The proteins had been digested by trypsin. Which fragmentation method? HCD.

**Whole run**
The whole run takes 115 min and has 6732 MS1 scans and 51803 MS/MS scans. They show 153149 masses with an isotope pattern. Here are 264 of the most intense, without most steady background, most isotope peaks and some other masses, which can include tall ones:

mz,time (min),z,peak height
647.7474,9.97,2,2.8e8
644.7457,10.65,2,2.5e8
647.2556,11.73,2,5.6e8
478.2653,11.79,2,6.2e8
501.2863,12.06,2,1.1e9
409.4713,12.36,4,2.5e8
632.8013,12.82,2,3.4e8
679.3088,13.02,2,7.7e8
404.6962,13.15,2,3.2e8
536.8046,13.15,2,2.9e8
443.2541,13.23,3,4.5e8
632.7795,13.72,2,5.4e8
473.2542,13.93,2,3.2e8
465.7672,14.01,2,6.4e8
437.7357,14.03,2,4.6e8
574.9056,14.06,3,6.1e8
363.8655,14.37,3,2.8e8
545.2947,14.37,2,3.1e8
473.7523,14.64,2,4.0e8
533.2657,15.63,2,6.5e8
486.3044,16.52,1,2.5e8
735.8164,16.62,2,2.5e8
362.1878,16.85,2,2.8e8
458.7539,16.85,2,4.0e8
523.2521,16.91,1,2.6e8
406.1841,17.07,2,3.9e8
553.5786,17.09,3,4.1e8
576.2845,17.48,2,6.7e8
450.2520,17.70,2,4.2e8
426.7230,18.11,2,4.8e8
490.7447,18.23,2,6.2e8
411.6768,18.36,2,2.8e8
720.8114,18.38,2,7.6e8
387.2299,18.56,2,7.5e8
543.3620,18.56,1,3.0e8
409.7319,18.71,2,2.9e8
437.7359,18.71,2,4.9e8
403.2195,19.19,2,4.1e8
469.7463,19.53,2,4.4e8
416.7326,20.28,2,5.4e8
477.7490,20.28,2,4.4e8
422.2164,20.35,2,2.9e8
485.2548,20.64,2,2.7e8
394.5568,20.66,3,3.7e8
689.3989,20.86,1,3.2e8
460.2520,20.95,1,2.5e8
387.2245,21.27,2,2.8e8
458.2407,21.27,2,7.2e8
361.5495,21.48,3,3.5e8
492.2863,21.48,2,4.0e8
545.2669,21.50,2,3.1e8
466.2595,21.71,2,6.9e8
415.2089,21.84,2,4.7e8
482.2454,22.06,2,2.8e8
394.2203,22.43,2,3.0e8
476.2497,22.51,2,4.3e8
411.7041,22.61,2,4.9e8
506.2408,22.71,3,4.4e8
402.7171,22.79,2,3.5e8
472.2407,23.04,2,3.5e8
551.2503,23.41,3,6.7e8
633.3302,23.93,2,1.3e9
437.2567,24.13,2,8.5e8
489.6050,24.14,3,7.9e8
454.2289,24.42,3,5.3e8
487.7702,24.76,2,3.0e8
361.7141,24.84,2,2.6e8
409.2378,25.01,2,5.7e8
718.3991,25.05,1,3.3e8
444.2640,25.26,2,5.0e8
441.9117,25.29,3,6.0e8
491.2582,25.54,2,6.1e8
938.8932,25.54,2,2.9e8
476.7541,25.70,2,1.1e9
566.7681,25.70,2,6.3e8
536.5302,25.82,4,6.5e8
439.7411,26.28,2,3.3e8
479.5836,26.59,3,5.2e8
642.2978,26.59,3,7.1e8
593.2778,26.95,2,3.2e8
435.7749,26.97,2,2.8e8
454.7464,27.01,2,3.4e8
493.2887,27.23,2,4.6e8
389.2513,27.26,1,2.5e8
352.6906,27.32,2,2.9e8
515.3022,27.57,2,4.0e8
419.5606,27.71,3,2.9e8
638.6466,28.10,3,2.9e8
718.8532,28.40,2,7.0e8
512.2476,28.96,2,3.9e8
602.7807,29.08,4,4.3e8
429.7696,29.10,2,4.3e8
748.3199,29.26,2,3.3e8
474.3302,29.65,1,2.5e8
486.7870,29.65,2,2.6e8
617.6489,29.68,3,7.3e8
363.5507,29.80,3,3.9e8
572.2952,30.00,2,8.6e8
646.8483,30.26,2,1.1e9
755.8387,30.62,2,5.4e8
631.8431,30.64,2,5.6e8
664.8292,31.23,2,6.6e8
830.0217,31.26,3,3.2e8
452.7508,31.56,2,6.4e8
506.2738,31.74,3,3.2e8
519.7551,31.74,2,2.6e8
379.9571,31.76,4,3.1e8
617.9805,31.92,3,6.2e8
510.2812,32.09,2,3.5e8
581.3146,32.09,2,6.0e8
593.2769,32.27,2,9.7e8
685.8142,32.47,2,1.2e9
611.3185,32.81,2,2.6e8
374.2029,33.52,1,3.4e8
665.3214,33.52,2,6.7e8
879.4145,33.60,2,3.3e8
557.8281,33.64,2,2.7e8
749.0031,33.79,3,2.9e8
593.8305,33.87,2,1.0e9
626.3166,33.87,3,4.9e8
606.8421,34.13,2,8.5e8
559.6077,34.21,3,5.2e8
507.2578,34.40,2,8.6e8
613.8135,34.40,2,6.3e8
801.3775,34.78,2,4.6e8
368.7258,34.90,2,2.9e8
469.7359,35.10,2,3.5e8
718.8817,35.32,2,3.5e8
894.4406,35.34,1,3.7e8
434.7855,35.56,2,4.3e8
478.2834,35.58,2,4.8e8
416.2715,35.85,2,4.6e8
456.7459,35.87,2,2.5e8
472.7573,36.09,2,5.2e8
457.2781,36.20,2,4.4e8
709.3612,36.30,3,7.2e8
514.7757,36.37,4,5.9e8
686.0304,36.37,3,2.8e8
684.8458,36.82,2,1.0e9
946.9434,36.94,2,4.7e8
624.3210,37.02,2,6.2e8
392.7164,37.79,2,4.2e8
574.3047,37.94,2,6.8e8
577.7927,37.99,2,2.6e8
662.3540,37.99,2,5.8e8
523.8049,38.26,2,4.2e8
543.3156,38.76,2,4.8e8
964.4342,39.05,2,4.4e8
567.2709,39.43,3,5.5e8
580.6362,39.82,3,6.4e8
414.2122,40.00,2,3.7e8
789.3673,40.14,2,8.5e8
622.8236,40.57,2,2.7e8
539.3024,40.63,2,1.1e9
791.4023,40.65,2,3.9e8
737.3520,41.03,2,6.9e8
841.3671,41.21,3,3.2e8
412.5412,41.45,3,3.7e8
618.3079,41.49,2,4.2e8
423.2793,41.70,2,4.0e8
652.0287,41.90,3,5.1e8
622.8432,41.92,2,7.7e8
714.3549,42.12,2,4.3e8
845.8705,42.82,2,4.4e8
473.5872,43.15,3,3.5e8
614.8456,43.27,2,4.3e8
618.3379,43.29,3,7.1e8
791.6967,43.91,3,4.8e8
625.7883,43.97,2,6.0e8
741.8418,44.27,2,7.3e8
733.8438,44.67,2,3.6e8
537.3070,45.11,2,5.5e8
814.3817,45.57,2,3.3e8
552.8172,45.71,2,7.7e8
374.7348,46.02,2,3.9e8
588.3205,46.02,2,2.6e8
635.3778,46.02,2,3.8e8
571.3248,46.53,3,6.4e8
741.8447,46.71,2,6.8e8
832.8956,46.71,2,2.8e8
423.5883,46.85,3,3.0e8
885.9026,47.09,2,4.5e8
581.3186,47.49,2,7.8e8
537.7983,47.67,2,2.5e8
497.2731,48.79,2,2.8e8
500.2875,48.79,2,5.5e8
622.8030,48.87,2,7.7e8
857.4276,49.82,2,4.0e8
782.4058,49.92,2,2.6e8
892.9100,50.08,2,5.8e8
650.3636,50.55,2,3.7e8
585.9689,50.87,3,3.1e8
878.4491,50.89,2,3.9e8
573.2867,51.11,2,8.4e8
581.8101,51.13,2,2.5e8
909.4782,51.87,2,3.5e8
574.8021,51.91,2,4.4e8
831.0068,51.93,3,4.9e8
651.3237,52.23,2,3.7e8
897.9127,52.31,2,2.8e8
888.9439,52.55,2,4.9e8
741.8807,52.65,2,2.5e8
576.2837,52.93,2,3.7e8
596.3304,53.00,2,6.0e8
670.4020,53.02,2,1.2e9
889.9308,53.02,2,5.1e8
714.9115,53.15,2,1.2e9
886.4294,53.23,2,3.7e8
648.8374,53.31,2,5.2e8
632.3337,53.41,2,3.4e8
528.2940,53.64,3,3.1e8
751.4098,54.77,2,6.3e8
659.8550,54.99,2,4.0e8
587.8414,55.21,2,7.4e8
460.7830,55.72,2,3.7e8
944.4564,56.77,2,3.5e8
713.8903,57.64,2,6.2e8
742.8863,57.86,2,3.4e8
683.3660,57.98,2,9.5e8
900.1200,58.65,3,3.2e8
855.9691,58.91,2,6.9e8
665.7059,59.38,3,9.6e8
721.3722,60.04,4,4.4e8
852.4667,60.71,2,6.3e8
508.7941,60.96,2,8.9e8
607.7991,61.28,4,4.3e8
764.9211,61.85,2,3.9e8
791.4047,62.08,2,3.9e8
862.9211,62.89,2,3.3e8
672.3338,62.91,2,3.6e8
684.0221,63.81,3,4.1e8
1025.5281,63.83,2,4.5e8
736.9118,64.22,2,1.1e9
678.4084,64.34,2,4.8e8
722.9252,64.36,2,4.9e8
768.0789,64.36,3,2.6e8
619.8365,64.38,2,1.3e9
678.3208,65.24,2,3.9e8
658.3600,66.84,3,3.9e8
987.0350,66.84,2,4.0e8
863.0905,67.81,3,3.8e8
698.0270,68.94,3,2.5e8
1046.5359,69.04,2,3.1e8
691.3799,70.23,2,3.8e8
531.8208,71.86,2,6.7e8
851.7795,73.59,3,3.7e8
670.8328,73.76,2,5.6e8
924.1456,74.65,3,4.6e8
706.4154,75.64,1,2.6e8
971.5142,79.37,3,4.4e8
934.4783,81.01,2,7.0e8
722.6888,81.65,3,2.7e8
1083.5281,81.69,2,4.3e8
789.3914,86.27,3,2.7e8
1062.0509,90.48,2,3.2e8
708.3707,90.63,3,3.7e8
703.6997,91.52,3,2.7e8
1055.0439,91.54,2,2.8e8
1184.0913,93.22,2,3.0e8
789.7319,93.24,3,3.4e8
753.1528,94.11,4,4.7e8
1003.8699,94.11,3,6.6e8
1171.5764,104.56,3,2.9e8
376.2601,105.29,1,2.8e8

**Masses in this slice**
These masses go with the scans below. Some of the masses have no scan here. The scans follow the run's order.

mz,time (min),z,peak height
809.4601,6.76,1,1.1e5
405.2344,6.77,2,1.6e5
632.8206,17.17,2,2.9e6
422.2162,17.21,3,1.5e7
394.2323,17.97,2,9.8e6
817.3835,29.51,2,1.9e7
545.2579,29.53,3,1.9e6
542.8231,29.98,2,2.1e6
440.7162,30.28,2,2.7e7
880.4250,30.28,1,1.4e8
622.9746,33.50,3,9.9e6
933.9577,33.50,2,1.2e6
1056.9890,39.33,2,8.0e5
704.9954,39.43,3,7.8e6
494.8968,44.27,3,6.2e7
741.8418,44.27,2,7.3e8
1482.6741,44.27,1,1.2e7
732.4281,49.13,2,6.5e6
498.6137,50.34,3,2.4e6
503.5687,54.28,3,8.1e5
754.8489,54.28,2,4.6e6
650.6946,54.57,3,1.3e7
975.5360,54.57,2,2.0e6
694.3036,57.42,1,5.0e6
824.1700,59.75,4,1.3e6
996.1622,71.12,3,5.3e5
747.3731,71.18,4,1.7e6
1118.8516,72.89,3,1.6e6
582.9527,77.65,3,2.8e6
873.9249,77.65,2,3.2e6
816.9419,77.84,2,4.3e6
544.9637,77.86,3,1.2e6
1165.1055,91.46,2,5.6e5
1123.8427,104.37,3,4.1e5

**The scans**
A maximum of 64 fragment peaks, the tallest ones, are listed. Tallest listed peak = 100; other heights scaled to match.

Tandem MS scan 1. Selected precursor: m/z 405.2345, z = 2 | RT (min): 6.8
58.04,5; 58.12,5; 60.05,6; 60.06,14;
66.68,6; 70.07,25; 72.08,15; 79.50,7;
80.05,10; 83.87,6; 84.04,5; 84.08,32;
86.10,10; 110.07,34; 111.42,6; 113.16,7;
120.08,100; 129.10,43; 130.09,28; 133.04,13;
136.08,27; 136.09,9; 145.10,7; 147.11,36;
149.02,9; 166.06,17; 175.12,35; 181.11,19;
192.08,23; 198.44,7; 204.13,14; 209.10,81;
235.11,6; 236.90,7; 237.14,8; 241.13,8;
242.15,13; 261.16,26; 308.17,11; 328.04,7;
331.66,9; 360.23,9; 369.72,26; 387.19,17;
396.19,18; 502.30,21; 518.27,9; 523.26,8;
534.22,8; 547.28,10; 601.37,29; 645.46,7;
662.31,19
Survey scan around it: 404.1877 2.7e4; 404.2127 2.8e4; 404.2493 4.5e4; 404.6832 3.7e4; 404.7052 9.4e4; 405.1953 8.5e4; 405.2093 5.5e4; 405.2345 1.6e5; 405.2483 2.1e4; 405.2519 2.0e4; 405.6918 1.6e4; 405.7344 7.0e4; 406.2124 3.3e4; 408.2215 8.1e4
Candidate: AHVAAVGGK (very high)
Fragment ions:
147.11  y1+
204.13  y2+
261.16  y3+
360.23  y4+
502.30  y6+
601.37  y7+
369.72  y8++
209.10  b2+
308.17  b3+
129.10  y1-H2O+
130.09  y1-NH3+
181.11  a2+
242.15  internal VAA
72.08  V immonium
84.08  K-NH3 immonium
110.07  H immonium

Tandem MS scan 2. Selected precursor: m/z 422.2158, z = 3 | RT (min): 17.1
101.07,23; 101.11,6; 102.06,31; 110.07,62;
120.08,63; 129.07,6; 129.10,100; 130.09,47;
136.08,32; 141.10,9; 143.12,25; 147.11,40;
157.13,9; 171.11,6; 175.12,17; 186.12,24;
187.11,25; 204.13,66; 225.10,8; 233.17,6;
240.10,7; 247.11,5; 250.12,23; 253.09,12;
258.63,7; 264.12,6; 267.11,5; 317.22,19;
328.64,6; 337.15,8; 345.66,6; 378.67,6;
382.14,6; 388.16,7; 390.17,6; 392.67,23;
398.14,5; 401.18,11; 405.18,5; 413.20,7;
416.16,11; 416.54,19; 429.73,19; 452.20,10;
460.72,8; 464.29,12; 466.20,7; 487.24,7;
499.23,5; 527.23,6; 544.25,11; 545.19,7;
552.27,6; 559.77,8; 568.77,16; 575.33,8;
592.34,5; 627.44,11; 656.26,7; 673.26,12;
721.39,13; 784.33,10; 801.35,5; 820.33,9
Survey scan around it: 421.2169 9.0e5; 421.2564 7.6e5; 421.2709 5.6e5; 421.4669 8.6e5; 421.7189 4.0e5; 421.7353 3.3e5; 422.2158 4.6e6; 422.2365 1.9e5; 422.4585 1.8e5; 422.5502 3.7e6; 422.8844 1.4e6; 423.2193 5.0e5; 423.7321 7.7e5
Candidate: KYDHEQFLGK (very high)
Fragment ions:
147.11  y1+
204.13  y2+
317.22  y3+
464.29  y4+
592.34  y5+
721.39  y6+
429.73  y7++
487.24  y8++
568.77  y9++
544.25  b4+
337.15  b5++
801.35  b6+
401.18  b6++
559.77  b9++
129.10  y1-H2O+
130.09  y1-NH3+
186.12  y2-H2O+
187.11  y2-NH3+
390.17  b3-NH3+
527.23  b4-NH3+
264.12  b4-NH3++
328.64  b5-NH3++
784.33  b6-NH3+
392.67  b6-NH3++
466.20  b7-NH3++
101.11  a1+
416.54  prec-NH3+++
143.12  internal LG-CO
171.11  internal LG
225.10  internal DH-CO
253.09  internal DH
267.11  internal HE
382.14  internal DHE
405.18  internal EQF
416.16  internal YDH
101.07  Q immonium
102.06  E immonium
110.07  H immonium
120.08  F immonium
136.08  Y immonium

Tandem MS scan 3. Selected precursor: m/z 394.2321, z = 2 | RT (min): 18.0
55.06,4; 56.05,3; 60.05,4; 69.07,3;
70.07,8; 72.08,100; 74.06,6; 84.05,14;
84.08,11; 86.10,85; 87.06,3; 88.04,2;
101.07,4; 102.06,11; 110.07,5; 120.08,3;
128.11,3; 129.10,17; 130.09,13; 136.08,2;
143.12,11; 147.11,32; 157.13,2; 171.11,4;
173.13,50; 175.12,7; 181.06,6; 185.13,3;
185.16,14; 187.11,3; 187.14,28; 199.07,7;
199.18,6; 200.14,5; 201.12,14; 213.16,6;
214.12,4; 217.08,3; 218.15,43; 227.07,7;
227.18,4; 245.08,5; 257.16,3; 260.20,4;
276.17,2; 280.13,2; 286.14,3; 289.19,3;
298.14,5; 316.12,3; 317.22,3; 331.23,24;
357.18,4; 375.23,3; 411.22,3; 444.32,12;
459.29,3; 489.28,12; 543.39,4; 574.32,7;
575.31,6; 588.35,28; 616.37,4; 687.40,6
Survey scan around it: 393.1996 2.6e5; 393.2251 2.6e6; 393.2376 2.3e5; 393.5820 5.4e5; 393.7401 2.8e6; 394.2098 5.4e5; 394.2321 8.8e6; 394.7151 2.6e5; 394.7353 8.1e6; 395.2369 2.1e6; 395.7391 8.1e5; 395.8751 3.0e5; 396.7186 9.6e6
Candidate: EDVIIAK (very high)
Fragment ions:
147.11  y1+
218.15  y2+
331.23  y3+
444.32  y4+
543.39  y5+
245.08  b2+
129.10  y1-H2O+
130.09  y1-NH3+
200.14  y2-H2O+
201.12  y2-NH3+
227.07  b2-H2O+
102.06  a1+
217.08  a2+
157.13  internal IA-CO
185.13  internal IA
185.16  internal VI-CO
199.18  internal II-CO
213.16  internal VI
227.18  internal II
72.08  V immonium
84.05  E-H2O immonium
84.08  K-NH3 immonium
86.10  L/I immonium
88.04  D immonium

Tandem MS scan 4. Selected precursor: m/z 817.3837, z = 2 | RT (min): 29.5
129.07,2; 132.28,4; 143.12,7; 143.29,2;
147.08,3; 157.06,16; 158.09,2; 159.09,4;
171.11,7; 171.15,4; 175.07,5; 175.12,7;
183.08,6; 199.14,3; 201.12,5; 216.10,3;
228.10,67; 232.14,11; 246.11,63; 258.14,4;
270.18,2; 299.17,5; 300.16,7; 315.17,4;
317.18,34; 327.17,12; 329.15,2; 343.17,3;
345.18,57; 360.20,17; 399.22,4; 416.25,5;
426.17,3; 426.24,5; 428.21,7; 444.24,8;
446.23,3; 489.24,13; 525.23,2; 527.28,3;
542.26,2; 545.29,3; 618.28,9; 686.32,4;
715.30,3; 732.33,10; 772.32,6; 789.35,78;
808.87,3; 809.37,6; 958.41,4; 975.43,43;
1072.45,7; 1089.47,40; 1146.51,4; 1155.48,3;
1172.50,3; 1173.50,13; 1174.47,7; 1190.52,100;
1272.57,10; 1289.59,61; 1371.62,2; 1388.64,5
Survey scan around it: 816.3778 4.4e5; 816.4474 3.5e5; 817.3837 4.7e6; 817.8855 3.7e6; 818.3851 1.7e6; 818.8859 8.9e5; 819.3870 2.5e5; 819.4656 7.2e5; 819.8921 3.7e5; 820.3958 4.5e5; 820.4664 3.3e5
Candidate: SSAVVTNWGNEEQGR (very high)
Fragment ions:
175.12  y1+
232.14  y2+
360.20  y3+
489.24  y4+
618.28  y5+
732.33  y6+
789.35  y7+
975.43  y8+
1089.47  y9+
1190.52  y10+
1289.59  y11+
175.07  b2+
246.11  b3+
345.18  b4+
444.24  b5+
545.29  b6+
158.09  y1-NH3+
343.17  y3-NH3+
715.30  y6-NH3+
772.32  y7-NH3+
958.41  y8-NH3+
1072.45  y9-NH3+
1172.50  y10-H2O+
1173.50  y10-NH3+
1272.57  y11-NH3+
1371.62  y12-NH3+
686.32  y12-NH3++
157.06  b2-H2O+
228.10  b3-H2O+
327.17  b4-H2O+
426.24  b5-H2O+
527.28  b6-H2O+
147.08  a2+
317.18  a4+
416.25  a5+
808.87  prec-NH3++
143.12  internal AV-CO
171.11  internal AV
171.15  internal VV-CO
199.14  internal VV
201.12  internal VT
216.10  internal TN
258.14  internal SAV
270.18  internal AVV
315.17  internal VTN
159.09  W immonium

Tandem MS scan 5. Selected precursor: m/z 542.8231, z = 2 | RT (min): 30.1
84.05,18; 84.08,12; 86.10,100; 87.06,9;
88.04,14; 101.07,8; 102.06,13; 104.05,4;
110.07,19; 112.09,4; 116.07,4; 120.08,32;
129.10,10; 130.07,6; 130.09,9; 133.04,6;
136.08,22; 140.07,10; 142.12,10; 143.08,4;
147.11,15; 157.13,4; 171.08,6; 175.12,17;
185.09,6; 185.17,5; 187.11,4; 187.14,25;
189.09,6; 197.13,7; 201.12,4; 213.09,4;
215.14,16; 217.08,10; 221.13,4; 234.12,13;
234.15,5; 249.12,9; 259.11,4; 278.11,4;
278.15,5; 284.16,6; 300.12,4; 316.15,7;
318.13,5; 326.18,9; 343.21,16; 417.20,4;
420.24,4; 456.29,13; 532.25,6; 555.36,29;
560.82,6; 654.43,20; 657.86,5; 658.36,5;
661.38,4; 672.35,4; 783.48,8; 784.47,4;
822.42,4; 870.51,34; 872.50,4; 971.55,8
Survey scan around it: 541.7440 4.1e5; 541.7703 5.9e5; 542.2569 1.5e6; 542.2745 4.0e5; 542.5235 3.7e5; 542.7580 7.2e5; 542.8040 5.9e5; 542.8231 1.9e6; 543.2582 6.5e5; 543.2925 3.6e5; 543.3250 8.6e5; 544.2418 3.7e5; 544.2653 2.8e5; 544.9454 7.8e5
Candidate: ITSEVVIPAR (very high)
Fragment ions:
175.12  y1+
343.21  y3+
456.29  y4+
555.36  y5+
654.43  y6+
783.48  y7+
870.51  y8+
971.55  y9+
215.14  b2+
326.18  y3-NH3+
197.13  b2-H2O+
284.16  b3-H2O+
187.14  a2+
171.08  internal TS-H2O
189.09  internal TS
217.08  internal SE
300.12  internal TSE-H2O
316.15  internal SEV
318.13  internal TSE
417.20  internal TSEV
84.05  E-H2O immonium
86.10  L/I immonium
102.06  E immonium
112.09  R-NH3 immonium

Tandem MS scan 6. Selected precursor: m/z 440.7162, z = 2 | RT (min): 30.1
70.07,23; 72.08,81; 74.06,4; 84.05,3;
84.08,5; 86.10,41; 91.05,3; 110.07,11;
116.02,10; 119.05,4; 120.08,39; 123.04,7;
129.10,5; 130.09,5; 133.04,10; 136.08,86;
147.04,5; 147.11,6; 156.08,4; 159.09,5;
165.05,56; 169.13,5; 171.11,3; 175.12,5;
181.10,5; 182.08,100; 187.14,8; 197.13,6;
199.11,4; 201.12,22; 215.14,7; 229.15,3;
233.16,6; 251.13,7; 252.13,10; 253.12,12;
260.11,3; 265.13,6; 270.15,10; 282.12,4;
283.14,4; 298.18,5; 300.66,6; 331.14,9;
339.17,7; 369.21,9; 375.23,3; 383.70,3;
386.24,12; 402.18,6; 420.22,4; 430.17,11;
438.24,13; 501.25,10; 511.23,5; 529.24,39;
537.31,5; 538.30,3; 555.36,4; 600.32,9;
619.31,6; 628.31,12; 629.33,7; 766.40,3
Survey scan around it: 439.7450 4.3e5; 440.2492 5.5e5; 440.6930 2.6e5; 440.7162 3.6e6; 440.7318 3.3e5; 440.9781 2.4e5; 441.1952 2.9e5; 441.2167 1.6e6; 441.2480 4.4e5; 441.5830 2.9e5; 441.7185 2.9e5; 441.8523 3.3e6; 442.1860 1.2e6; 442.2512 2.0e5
Candidate: VPTAC[Carbamidomethyl]VAY (very high)
Fragment ions:
182.08  y1+
253.12  y2+
197.13  b2+
298.18  b3+
369.21  b4+
529.24  b5+
628.31  b6+
511.23  b5-H2O+
169.13  a2+
501.25  a5+
600.32  a6+
171.11  internal VA
181.10  internal PT-H2O
199.11  internal PT
252.13  internal PTA-H2O
260.11  internal C[Carbamidomethyl]V
270.15  internal PTA
331.14  internal AC[Carbamidomethyl]V
402.18  internal AC[Carbamidomethyl]VA
430.17  internal PTAC[Carbamidomethyl]
70.07  P immonium
72.08  V immonium
74.06  T immonium
133.04  C(cam) immonium
136.08  Y immonium

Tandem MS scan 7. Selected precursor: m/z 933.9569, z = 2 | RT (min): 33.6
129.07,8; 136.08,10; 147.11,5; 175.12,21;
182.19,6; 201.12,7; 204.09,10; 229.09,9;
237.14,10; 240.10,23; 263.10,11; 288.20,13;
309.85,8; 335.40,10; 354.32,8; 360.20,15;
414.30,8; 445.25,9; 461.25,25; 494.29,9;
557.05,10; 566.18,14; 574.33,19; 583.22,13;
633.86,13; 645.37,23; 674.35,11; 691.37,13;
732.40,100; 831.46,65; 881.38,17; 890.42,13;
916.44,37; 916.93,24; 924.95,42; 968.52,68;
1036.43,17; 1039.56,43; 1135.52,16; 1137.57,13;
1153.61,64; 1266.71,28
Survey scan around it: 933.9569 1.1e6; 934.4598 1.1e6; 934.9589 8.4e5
Candidate: EQNNDLNAHVSALTGQR (very high)
Fragment ions:
175.12  y1+
360.20  y3+
461.25  y4+
574.33  y5+
645.37  y6+
732.40  y7+
831.46  y8+
968.52  y9+
1039.56  y10+
1153.61  y11+
1266.71  y12+
633.86  y12++
691.37  y13++
1036.43  b9+
1135.52  b10+
240.10  b2-H2O+
583.22  b5-H2O+
881.38  b8-H2O+
924.95  prec-H2O++
229.09  internal NN
237.14  internal HV

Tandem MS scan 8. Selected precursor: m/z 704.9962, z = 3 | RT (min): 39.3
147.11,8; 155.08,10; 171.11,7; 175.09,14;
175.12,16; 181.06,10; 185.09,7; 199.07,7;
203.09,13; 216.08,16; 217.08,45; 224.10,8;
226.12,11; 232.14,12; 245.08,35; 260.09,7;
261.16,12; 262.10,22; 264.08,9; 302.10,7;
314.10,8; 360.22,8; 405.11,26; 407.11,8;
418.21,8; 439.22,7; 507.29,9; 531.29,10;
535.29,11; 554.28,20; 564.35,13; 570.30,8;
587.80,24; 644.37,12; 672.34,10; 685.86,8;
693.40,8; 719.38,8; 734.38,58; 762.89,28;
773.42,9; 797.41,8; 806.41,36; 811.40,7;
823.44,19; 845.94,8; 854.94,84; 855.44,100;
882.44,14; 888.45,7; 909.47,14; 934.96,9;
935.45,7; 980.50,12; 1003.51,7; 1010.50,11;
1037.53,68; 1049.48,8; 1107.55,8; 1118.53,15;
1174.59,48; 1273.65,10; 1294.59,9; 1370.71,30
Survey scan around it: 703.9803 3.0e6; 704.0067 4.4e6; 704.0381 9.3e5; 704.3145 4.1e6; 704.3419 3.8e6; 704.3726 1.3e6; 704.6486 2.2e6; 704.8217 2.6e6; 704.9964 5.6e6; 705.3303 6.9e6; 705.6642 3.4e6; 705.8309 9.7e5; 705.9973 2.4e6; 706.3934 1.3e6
Candidate: DEC[Carbamidomethyl]PSGPPVHGASEEYLLR (very high)
Fragment ions:
175.12  y1+
564.35  y4+
693.40  y5+
909.47  y7+
980.50  y8+
1037.53  y9+
1174.59  y10+
587.80  y10++
1273.65  y11+
1370.71  y12+
685.86  y12++
734.38  y13++
762.89  y14++
806.41  y15++
854.94  y16++
934.96  y17++
245.08  b2+
405.11  b3+
797.41  y15-H2O++
845.94  y16-H2O++
217.08  a2+
155.08  internal GP
185.09  internal PS
535.29  internal PSGPPV
855.44  y16++ iso1

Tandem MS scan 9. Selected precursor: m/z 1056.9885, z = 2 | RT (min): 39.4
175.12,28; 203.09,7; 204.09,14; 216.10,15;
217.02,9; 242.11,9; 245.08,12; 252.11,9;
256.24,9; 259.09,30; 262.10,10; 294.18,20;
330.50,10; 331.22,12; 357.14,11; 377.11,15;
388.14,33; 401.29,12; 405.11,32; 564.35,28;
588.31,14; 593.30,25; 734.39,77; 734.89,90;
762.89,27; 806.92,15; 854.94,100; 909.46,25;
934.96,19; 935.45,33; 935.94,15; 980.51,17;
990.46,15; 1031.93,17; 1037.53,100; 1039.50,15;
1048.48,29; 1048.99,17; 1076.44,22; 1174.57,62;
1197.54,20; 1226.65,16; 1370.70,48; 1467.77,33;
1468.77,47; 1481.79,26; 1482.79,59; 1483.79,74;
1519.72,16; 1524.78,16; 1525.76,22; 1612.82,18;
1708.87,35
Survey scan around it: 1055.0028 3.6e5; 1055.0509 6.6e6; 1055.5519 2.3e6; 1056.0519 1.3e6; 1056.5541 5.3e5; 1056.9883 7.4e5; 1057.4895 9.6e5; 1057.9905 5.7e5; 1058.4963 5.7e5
Same neutral mass as scan 8, at another charge and at about the same time. Shared peaks include scan 8's y8+, y9+, y10+, y12+, y13++, y14++, y16++ and y17++.
Candidate: DEC[Carbamidomethyl]PSGPPVHGASEEYLLR (very high)
Fragment ions:
175.12  y1+
401.29  y3+
564.35  y4+
909.46  y7+
980.51  y8+
1037.53  y9+
1174.57  y10+
1370.70  y12+
1467.77  y13+
734.39  y13++
1524.78  y14+
762.89  y14++
1708.87  y16+
854.94  y16++
934.96  y17++
245.08  b2+
405.11  b3+
1076.44  b10+
990.46  y18-H2O++
377.11  a3+
1048.48  prec-NH3++
216.10  internal GAS
242.11  internal PSG
259.09  internal EE
294.18  internal PPV
734.89  y13++ iso1
1468.77  y13+ iso1

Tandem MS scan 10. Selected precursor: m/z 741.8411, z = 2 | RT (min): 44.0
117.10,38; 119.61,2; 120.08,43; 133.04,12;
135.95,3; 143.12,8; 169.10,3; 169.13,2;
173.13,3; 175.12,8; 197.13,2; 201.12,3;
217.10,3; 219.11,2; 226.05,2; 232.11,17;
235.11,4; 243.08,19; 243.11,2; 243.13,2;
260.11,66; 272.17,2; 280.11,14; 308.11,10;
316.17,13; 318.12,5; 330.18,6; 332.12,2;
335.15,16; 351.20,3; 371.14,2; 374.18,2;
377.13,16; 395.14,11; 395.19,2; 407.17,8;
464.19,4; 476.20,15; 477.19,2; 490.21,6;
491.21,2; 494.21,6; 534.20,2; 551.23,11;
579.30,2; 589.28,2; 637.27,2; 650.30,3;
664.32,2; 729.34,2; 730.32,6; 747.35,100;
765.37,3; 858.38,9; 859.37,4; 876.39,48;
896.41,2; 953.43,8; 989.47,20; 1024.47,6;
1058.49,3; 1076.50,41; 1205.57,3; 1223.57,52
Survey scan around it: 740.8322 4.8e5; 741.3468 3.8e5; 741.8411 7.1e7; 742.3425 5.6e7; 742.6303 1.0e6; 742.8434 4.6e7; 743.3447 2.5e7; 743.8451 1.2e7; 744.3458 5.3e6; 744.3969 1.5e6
Candidate: VC[Carbamidomethyl]FSIEPVSEC[Carbamidomethyl]R (very high)
Fragment ions:
175.12  y1+
335.15  y2+
464.19  y3+
551.23  y4+
650.30  y5+
747.35  y6+
374.18  y6++
876.39  y7+
989.47  y8+
1076.50  y9+
1223.57  y10+
260.11  b2+
407.17  b3+
494.21  b4+
318.12  y2-NH3+
534.20  y4-NH3+
729.34  y6-H2O+
730.32  y6-NH3+
858.38  y7-H2O+
1058.49  y9-H2O+
1205.57  y10-H2O+
476.20  b4-H2O+
589.28  b5-H2O+
232.11  a2+
169.13  internal PV-CO
173.13  internal SI-CO
197.13  internal PV
201.12  internal SI
217.10  internal FS-H2O
235.11  internal FS
243.13  internal IE
280.11  internal C[Carbamidomethyl]F-CO
308.11  internal C[Carbamidomethyl]F
377.13  internal C[Carbamidomethyl]FS-H2O
395.14  internal C[Carbamidomethyl]FS
120.08  F immonium
133.04  C(cam) immonium

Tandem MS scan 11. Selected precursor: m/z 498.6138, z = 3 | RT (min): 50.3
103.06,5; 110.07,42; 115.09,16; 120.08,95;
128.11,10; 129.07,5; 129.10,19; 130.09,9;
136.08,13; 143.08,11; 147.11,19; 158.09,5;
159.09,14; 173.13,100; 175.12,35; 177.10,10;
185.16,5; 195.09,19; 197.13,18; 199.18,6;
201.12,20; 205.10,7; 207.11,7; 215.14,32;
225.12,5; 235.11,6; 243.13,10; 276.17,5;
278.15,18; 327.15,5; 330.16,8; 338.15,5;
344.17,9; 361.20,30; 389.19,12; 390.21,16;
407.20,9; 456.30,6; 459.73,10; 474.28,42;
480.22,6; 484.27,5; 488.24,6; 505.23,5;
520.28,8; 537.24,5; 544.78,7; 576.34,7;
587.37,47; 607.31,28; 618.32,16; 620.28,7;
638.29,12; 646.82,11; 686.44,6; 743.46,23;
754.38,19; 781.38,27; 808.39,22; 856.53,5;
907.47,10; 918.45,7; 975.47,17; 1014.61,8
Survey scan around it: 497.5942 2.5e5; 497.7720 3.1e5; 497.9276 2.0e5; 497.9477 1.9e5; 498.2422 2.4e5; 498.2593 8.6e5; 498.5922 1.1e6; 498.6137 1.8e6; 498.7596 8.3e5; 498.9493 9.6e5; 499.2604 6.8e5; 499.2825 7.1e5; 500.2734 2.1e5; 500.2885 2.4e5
Candidate: AAAEHGTIGVLLWR (very high)
Fragment ions:
175.12  y1+
361.20  y2+
474.28  y3+
587.37  y4+
686.44  y5+
743.46  y6+
1014.61  y9+
576.34  y10++
143.08  b2+
480.22  b5+
537.24  b6+
638.29  b7+
808.39  b9+
907.47  b10+
158.09  y1-NH3+
344.17  y2-NH3+
620.28  b7-H2O+
115.09  a2+
338.15  internal AEH
110.07  H immonium
159.09  W immonium

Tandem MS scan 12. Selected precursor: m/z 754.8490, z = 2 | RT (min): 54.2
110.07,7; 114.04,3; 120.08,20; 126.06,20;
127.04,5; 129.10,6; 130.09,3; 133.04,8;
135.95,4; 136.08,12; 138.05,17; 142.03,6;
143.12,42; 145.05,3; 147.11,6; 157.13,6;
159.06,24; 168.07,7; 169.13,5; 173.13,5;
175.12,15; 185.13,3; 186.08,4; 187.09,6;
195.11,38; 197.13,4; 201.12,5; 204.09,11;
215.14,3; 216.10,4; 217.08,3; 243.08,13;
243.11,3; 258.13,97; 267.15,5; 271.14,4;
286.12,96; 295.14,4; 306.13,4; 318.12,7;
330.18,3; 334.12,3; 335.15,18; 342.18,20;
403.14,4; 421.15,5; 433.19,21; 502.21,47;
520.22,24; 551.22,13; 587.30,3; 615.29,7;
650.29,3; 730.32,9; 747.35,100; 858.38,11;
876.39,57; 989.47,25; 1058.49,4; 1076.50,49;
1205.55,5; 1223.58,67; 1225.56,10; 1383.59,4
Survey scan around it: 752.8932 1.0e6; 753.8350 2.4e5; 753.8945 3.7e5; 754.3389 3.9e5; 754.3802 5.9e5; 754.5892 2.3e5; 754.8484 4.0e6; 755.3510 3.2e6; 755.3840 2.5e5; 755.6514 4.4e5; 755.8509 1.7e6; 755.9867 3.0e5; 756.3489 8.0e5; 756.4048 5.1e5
Against scan 10, the neutral mass is about 26.02 Da heavier. The peaks in common include that scan's y2+, y4+, y5+, y6+, y7+, y8+, y9+ and y10+. Shifted by that mass: scan 10's b2+ to 286.12, b3+ to 433.19, b4+ to 520.22.
Candidate: [Delta:H(2)C(2)]-VC[Carbamidomethyl]FSIEPVSEC[Carbamidomethyl]R (high)
Fragment ions:
175.12  y1+
335.15  y2+
551.22  y4+
650.29  y5+
747.35  y6+
876.39  y7+
989.47  y8+
1076.50  y9+
1223.58  y10+
286.12  b2+
433.19  b3+
520.22  b4+
318.12  y2-NH3+
730.32  y6-NH3+
858.38  y7-H2O+
1058.49  y9-H2O+
1205.55  y10-H2O+
502.21  b4-H2O+
615.29  b5-H2O+
258.13  a2+
169.13  internal PV-CO
173.13  internal SI-CO
197.13  internal PV
201.12  internal SI
217.08  internal SE
120.08  F immonium
133.04  C(cam) immonium

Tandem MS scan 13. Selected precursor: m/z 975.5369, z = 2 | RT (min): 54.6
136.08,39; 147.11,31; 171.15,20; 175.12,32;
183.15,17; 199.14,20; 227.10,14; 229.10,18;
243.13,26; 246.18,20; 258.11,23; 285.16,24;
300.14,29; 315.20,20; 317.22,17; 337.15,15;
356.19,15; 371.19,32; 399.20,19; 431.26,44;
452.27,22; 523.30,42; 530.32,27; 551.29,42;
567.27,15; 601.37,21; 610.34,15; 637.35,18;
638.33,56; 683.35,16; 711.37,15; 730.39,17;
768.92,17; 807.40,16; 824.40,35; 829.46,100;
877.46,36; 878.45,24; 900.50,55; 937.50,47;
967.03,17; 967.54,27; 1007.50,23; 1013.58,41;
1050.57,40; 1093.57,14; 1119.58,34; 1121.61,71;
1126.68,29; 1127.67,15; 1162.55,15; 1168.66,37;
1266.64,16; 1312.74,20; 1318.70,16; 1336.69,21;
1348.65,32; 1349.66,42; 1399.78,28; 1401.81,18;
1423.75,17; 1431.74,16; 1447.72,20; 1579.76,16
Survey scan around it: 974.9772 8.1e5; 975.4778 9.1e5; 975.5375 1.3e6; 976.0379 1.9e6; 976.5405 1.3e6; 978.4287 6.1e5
Candidate: VVSQHSWLLAPMAVNAVK (very high)
Fragment ions:
147.11  y1+
246.18  y2+
317.22  y3+
431.26  y4+
530.32  y5+
601.37  y6+
829.46  y8+
900.50  y9+
1013.58  y10+
1126.68  y11+
1312.74  y12+
1399.78  y13+
768.92  y14++
199.14  b2+
551.29  b5+
638.33  b6+
824.40  b7+
937.50  b8+
1050.57  b9+
1121.61  b10+
171.15  a2+
523.30  a5+
610.34  a6+
967.03  prec-NH3++
229.10  internal PM
285.16  internal AVN
300.14  internal APM
356.19  internal AVNA
399.20  internal PMAV
967.54  prec-NH3++ iso1

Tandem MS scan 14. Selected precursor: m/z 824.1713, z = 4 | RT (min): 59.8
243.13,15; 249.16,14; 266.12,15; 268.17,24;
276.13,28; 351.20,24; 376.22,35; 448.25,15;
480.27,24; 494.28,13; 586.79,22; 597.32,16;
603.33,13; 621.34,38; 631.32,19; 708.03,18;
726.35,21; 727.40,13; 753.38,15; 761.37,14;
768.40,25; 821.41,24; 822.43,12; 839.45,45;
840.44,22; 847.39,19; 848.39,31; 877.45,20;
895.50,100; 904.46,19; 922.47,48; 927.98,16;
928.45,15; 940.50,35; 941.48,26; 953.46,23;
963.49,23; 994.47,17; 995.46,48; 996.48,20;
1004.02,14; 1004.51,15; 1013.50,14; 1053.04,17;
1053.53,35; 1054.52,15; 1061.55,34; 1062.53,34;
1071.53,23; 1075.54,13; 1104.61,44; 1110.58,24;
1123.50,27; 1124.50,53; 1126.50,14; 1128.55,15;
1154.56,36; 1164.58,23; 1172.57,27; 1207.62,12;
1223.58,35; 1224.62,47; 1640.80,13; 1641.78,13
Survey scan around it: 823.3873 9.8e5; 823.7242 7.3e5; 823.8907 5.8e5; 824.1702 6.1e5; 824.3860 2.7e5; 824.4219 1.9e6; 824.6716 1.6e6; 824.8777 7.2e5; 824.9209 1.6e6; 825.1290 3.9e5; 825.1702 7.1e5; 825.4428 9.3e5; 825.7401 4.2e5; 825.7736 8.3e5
Candidate: ELIHQFATMTPVATIDDSVNNTPATHITQK (very high)
Fragment ions:
376.22  y3+
727.40  y6+
895.50  y8+
448.25  y8++
1110.58  y10+
1224.62  y11+
1640.80  y15+
877.45  y16++
927.98  y17++
963.49  y18++
1061.55  y20++
708.03  y20+++
243.13  b2+
621.34  b5+
768.40  b6+
839.45  b7+
940.50  b8+
1071.53  b9+
1172.57  b10+
586.79  b10++
1207.62  y11-NH3+
1004.02  y19-H2O++
1004.51  y19-NH3++
1053.04  y20-NH3++
603.33  b5-H2O+
922.47  b8-H2O+
1053.53  b9-H2O+
1054.52  b9-NH3+
1154.56  b10-H2O+
266.12  internal HQ
268.17  internal PVA
597.32  internal PVATID
Likely interfering peptide: GFAFVEFSEEAGAQR/2 at m/z 822.89, with b3+ 276.13, y6+ 631.32, y8+ 847.39, y9+ 994.47, y10+ 1123.50

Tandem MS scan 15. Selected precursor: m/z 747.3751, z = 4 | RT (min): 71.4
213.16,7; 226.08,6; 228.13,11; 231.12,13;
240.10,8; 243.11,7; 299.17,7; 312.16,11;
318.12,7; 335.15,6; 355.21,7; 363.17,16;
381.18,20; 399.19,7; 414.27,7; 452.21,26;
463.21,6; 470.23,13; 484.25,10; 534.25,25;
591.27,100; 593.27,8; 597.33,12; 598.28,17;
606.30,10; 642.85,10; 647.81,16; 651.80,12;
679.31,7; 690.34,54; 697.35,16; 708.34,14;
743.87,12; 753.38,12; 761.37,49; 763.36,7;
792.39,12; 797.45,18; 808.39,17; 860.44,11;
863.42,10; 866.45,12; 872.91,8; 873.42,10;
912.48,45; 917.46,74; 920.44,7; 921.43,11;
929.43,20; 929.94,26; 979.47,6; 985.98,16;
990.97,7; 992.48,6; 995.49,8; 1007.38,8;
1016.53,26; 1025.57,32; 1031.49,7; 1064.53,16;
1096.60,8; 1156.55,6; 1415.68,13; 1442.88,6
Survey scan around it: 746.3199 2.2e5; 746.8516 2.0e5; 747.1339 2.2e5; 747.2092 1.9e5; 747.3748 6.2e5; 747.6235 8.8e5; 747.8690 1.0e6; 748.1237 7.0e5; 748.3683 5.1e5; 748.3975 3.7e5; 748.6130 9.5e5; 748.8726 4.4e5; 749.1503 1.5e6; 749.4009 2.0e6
Candidate: KHPDQFIEC[Carbamidomethyl]FIAEQNLVGVAVGAQC[Carbamidomethyl]R (very high)
Fragment ions:
335.15  y2+
463.21  y3+
534.25  y4+
591.27  y5+
690.34  y6+
761.37  y7+
860.44  y8+
917.46  y9+
1016.53  y10+
606.30  b5+
753.38  b6+
866.45  b7+
995.49  b8+
651.80  b10++
1415.68  b11+
708.34  b11++
743.87  b12++
808.39  b13++
929.43  b15++
985.98  b16++
318.12  y2-NH3+
863.42  b14-H2O++
920.44  b15-H2O++
213.16  internal LV
228.13  internal NL
243.11  internal QN
299.17  internal AVGA

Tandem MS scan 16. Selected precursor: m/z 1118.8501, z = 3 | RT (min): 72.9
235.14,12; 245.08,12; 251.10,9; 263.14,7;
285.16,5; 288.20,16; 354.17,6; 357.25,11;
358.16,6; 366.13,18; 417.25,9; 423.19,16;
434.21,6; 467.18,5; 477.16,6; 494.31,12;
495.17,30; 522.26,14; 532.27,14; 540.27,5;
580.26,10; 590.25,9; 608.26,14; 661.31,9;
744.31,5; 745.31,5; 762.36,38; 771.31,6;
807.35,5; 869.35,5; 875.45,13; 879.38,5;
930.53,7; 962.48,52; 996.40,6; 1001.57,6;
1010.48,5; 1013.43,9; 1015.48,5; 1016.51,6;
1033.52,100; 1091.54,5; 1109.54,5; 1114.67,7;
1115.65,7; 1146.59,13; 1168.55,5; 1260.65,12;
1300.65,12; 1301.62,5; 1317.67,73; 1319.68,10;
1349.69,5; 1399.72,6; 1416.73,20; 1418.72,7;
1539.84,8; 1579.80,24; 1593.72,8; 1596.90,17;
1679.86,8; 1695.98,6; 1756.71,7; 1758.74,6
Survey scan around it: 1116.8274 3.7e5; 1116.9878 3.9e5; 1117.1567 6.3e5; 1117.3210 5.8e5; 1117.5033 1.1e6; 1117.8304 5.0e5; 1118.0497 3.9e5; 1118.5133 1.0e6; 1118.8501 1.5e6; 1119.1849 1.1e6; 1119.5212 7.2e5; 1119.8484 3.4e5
Candidate: SYDEIYNQTSGDNTSVYVGNIASLTEDEIR isolated at M+1 (high)
Fragment ions:
288.20  y2+
417.25  y3+
532.27  y4+
661.31  y5+
762.36  y6+
875.45  y7+
962.48  y8+
1033.52  y9+
1146.59  y10+
1260.65  y11+
1317.67  y12+
1416.73  y13+
1579.80  y14+
251.10  b2+
366.13  b3+
495.17  b4+
608.26  b5+
771.31  b6+
1013.43  b8+
1016.51  y9-NH3+
1300.65  y12-NH3+
1399.72  y13-NH3+
477.16  b4-H2O+
590.25  b5-H2O+
996.40  b8-NH3+
1756.71  b16-H2O+
467.18  a4+
580.26  a5+
235.14  internal VY-CO
245.08  internal DE
263.14  internal VY
285.16  internal GNI
358.16  internal DEI
434.21  internal YVGN

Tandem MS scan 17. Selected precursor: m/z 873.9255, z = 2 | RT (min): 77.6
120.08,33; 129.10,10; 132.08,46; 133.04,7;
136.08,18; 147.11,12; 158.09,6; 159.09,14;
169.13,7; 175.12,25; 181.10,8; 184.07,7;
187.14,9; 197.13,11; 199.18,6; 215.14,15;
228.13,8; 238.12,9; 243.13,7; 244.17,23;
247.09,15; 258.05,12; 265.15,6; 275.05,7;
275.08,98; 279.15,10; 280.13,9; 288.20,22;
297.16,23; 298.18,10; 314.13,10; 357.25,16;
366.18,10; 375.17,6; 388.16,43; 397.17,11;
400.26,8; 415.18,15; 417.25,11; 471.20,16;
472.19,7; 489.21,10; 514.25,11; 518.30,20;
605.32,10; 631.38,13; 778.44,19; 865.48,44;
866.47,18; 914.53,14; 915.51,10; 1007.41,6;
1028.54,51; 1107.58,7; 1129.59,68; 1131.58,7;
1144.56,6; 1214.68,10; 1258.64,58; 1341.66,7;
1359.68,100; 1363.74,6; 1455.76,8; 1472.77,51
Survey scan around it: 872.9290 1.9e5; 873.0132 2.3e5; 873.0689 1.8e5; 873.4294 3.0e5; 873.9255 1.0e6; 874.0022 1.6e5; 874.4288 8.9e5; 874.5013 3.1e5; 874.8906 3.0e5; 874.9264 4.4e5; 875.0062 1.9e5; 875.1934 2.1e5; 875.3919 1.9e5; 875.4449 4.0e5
Candidate: NC[Carbamidomethyl]LTETYSFLTELR (very high)
Fragment ions:
175.12  y1+
288.20  y2+
417.25  y3+
518.30  y4+
631.38  y5+
778.44  y6+
865.48  y7+
1028.54  y8+
1129.59  y9+
1258.64  y10+
1359.68  y11+
1472.77  y12+
275.08  b2+
388.16  b3+
489.21  b4+
158.09  y1-NH3+
1341.66  y11-H2O+
258.05  b2-NH3+
471.20  b4-H2O+
472.19  b4-NH3+
247.09  a2+
187.14  internal LT-CO
197.13  internal LT-H2O
215.14  internal LT
243.13  internal EL
120.08  F immonium
133.04  C(cam) immonium
136.08  Y immonium

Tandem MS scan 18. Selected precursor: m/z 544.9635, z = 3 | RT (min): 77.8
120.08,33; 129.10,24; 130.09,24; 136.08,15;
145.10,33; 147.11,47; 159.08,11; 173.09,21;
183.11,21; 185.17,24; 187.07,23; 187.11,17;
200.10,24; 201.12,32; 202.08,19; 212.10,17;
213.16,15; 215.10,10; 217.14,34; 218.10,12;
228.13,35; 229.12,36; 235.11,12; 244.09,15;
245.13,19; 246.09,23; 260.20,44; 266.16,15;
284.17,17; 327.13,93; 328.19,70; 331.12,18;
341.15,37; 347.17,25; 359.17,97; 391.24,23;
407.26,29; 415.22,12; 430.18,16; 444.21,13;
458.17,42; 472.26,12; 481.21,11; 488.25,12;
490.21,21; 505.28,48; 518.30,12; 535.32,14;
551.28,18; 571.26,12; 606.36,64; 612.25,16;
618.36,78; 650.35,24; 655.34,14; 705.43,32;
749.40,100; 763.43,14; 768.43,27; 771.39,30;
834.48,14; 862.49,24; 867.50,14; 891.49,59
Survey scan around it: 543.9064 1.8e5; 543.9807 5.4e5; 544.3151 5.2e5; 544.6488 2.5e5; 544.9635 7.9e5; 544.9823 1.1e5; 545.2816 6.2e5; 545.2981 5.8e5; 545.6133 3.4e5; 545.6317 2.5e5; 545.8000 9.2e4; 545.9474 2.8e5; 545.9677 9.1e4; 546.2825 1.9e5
Candidate: LDVLSNELMINMLK (very high)
Fragment ions:
147.11  y1+
260.20  y2+
391.24  y3+
505.28  y4+
618.36  y5+
749.40  y6+
862.49  y7+
229.12  b2+
328.19  b3+
771.39  b7+
129.10  y1-H2O+
130.09  y1-NH3+
488.25  y4-NH3+
201.12  a2+
331.12  internal SNE
359.17  internal MIN
415.22  internal DVLS
444.21  internal LSNE
472.26  internal LMIN
490.21  internal MINM
Likely interfering peptide: ATPNDMIGEVAQFIK/3 at m/z 545.28, with b2+ 173.09, y3+ 407.26, y5+ 606.36, y6+ 705.43, y7+ 834.48, y8+ 891.49

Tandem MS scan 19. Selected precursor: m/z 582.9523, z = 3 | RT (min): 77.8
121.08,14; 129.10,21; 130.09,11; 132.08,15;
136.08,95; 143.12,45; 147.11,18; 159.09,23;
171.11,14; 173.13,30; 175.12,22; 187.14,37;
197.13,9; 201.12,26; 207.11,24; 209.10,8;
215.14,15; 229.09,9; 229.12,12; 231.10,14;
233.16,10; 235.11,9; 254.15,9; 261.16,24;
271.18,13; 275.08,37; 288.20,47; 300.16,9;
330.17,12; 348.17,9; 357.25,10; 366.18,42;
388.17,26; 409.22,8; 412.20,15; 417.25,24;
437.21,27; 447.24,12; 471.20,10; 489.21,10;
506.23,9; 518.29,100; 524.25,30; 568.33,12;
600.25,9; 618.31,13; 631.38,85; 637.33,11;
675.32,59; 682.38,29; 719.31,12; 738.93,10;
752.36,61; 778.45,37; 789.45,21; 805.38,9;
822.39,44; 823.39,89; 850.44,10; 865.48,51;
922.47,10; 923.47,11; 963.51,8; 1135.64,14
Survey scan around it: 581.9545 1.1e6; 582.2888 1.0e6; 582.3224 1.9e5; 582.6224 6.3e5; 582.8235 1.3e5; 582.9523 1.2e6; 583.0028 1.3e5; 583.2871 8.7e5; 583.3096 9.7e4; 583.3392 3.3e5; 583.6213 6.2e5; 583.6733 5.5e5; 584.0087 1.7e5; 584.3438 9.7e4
Same neutral mass as scan 17, at another charge and at about the same time. Shared peaks include that scan's b4+, y1+, y2+, y3+, y4+, y5+, y6+ and y7+.
Candidate: NC[Carbamidomethyl]LTETYSFLTELR (very high)
Fragment ions:
175.12  y1+
288.20  y2+
417.25  y3+
518.29  y4+
631.38  y5+
778.45  y6+
865.48  y7+
275.08  b2+
388.17  b3+
489.21  b4+
719.31  b6+
271.18  y2-NH3+
471.20  b4-H2O+
600.25  b5-H2O+
136.08  Y immonium
Likely interfering peptide: DLHASLDAVFGGNWNK/3 at m/z 581.95, with y1+ 147.11, b2+ 229.12, y2+ 261.16, b3+ 366.18, b4+ 437.21, y3+ 447.24, b5+ 524.25, b6+ 637.33, y6+ 675.32, b7+ 752.36, y7+ 822.39, b8+ 823.39, b9+ 922.47

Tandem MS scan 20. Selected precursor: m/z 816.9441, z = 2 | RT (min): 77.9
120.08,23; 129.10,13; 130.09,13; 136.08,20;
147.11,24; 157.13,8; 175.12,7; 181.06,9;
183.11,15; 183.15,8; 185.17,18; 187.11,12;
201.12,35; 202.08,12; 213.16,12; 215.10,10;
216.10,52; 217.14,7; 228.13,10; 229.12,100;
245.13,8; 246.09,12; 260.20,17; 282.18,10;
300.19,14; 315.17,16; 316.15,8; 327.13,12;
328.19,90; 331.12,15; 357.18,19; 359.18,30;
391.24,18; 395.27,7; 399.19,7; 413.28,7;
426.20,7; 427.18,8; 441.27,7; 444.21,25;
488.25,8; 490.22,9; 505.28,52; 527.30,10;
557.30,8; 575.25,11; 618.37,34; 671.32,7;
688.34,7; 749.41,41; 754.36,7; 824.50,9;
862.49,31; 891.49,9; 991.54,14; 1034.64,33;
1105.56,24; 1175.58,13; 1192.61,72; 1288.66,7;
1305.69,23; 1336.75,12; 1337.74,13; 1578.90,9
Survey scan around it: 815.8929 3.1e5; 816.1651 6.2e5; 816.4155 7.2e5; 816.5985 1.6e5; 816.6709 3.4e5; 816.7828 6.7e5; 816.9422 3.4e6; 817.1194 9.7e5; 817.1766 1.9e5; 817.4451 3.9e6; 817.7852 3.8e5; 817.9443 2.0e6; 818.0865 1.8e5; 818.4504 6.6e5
Same neutral mass as scan 18, in a different charge state and at about the same time. The peaks in common include that scan's b3+, y1+, y2+, y3+, y4+, y5+, y6+ and y7+.
Candidate: LDVLSNELMINMLK (very high)
Fragment ions:
147.11  y1+
260.20  y2+
391.24  y3+
505.28  y4+
618.37  y5+
749.41  y6+
862.49  y7+
991.54  y8+
1192.61  y10+
1305.69  y11+
229.12  b2+
328.19  b3+
441.27  b4+
129.10  y1-H2O+
130.09  y1-NH3+
488.25  y4-NH3+
1175.58  y10-NH3+
1288.66  y11-NH3+
754.36  b7-NH3+
201.12  a2+
300.19  a3+
413.28  a4+
185.17  internal VL-CO
187.11  internal DV-CO
202.08  internal SN
213.16  internal VL
215.10  internal DV
217.14  internal LM-CO
228.13  internal IN
245.13  internal LM
246.09  internal NM
315.17  internal LSN
331.12  internal SNE
357.18  internal NEL
359.18  internal MIN
444.21  internal LSNE
490.22  internal MINM

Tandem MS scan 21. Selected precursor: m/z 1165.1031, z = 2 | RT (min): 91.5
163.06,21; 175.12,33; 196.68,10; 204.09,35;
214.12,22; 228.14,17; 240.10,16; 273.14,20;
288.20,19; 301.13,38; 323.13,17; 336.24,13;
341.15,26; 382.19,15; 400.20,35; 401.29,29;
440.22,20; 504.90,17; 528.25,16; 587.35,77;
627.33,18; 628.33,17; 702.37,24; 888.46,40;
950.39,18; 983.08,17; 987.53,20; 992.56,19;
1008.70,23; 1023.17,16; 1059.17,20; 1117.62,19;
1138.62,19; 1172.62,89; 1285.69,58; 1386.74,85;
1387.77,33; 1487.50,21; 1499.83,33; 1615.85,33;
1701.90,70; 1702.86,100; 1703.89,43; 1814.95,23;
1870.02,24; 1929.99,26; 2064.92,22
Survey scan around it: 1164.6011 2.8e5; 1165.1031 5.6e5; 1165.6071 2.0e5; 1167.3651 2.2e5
Candidate: VNWNLSDLTLGQVWDADILR isolated at M+1 (high) / VNWN[Deamidated]LSDLTLGQVWDADILR (very low)
Either deamidation, or the instrument picked a heavier isotope.
Fragment ions (best match):
175.12  y1+
288.20  y2+
401.29  y3+
587.35  y5+
702.37  y6+
888.46  y7+
987.53  y8+
1172.62  y10+
1285.69  y11+
1386.74  y12+
1499.83  y13+
1701.90  y15+
1814.95  y16+
214.12  b2+
400.20  b3+
627.33  b5+
382.19  b3-H2O+
228.14  internal NL
273.14  internal NW-CO
301.13  internal NW
528.25  internal NWNL

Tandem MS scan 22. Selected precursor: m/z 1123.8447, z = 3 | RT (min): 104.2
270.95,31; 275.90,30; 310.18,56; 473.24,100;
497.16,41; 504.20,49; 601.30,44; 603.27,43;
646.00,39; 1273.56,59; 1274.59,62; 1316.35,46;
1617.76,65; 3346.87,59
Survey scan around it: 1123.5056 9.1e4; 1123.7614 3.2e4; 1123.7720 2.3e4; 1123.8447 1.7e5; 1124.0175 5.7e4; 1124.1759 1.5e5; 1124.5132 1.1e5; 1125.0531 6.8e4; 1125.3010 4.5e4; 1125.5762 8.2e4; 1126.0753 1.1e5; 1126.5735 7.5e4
Candidate: DSTEAVQYDIEQLMEELTDSNENLQYYK isolated at M+1 (low)
Fragment ions:
310.18  y2+
473.24  y3+
601.30  y4+
1273.56  y10+
504.20  b5+
603.27  b6+

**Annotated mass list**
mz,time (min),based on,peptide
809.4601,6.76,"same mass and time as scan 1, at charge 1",AHVAAVGGK
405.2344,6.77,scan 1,AHVAAVGGK
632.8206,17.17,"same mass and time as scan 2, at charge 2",KYDHEQFLGK
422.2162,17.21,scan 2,KYDHEQFLGK
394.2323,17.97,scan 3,EDVIIAK
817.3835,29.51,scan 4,SSAVVTNWGNEEQGR
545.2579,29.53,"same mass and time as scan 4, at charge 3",SSAVVTNWGNEEQGR
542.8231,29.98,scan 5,ITSEVVIPAR
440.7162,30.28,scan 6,VPTAC[Carbamidomethyl]VAY
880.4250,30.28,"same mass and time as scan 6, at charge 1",VPTAC[Carbamidomethyl]VAY
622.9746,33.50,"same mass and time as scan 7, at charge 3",EQNNDLNAHVSALTGQR
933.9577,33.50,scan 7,EQNNDLNAHVSALTGQR
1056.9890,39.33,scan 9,DEC[Carbamidomethyl]PSGPPVHGASEEYLLR
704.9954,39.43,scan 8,DEC[Carbamidomethyl]PSGPPVHGASEEYLLR
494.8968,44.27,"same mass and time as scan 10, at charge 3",VC[Carbamidomethyl]FSIEPVSEC[Carbamidomethyl]R
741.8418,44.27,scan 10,VC[Carbamidomethyl]FSIEPVSEC[Carbamidomethyl]R
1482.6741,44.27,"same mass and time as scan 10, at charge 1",VC[Carbamidomethyl]FSIEPVSEC[Carbamidomethyl]R
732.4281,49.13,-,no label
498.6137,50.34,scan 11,AAAEHGTIGVLLWR
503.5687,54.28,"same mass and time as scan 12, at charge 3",[Delta:H(2)C(2)]-VC[Carbamidomethyl]FSIEPVSEC[Carbamidomethyl]R
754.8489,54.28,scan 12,[Delta:H(2)C(2)]-VC[Carbamidomethyl]FSIEPVSEC[Carbamidomethyl]R
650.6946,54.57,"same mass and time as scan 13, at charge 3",VVSQHSWLLAPMAVNAVK
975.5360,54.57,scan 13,VVSQHSWLLAPMAVNAVK
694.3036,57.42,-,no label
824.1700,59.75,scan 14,ELIHQFATMTPVATIDDSVNNTPATHITQK
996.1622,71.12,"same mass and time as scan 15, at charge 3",KHPDQFIEC[Carbamidomethyl]FIAEQNLVGVAVGAQC[Carbamidomethyl]R
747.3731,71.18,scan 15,KHPDQFIEC[Carbamidomethyl]FIAEQNLVGVAVGAQC[Carbamidomethyl]R
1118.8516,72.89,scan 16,SYDEIYNQTSGDNTSVYVGNIASLTEDEIR isolated at M+1
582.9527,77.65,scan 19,NC[Carbamidomethyl]LTETYSFLTELR
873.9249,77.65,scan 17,NC[Carbamidomethyl]LTETYSFLTELR
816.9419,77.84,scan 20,LDVLSNELMINMLK
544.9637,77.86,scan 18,LDVLSNELMINMLK
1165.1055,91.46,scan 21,VNWNLSDLTLGQVWDADILR isolated at M+1
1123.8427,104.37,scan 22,DSTEAVQYDIEQLMEELTDSNENLQYYK isolated at M+1 (uncertain)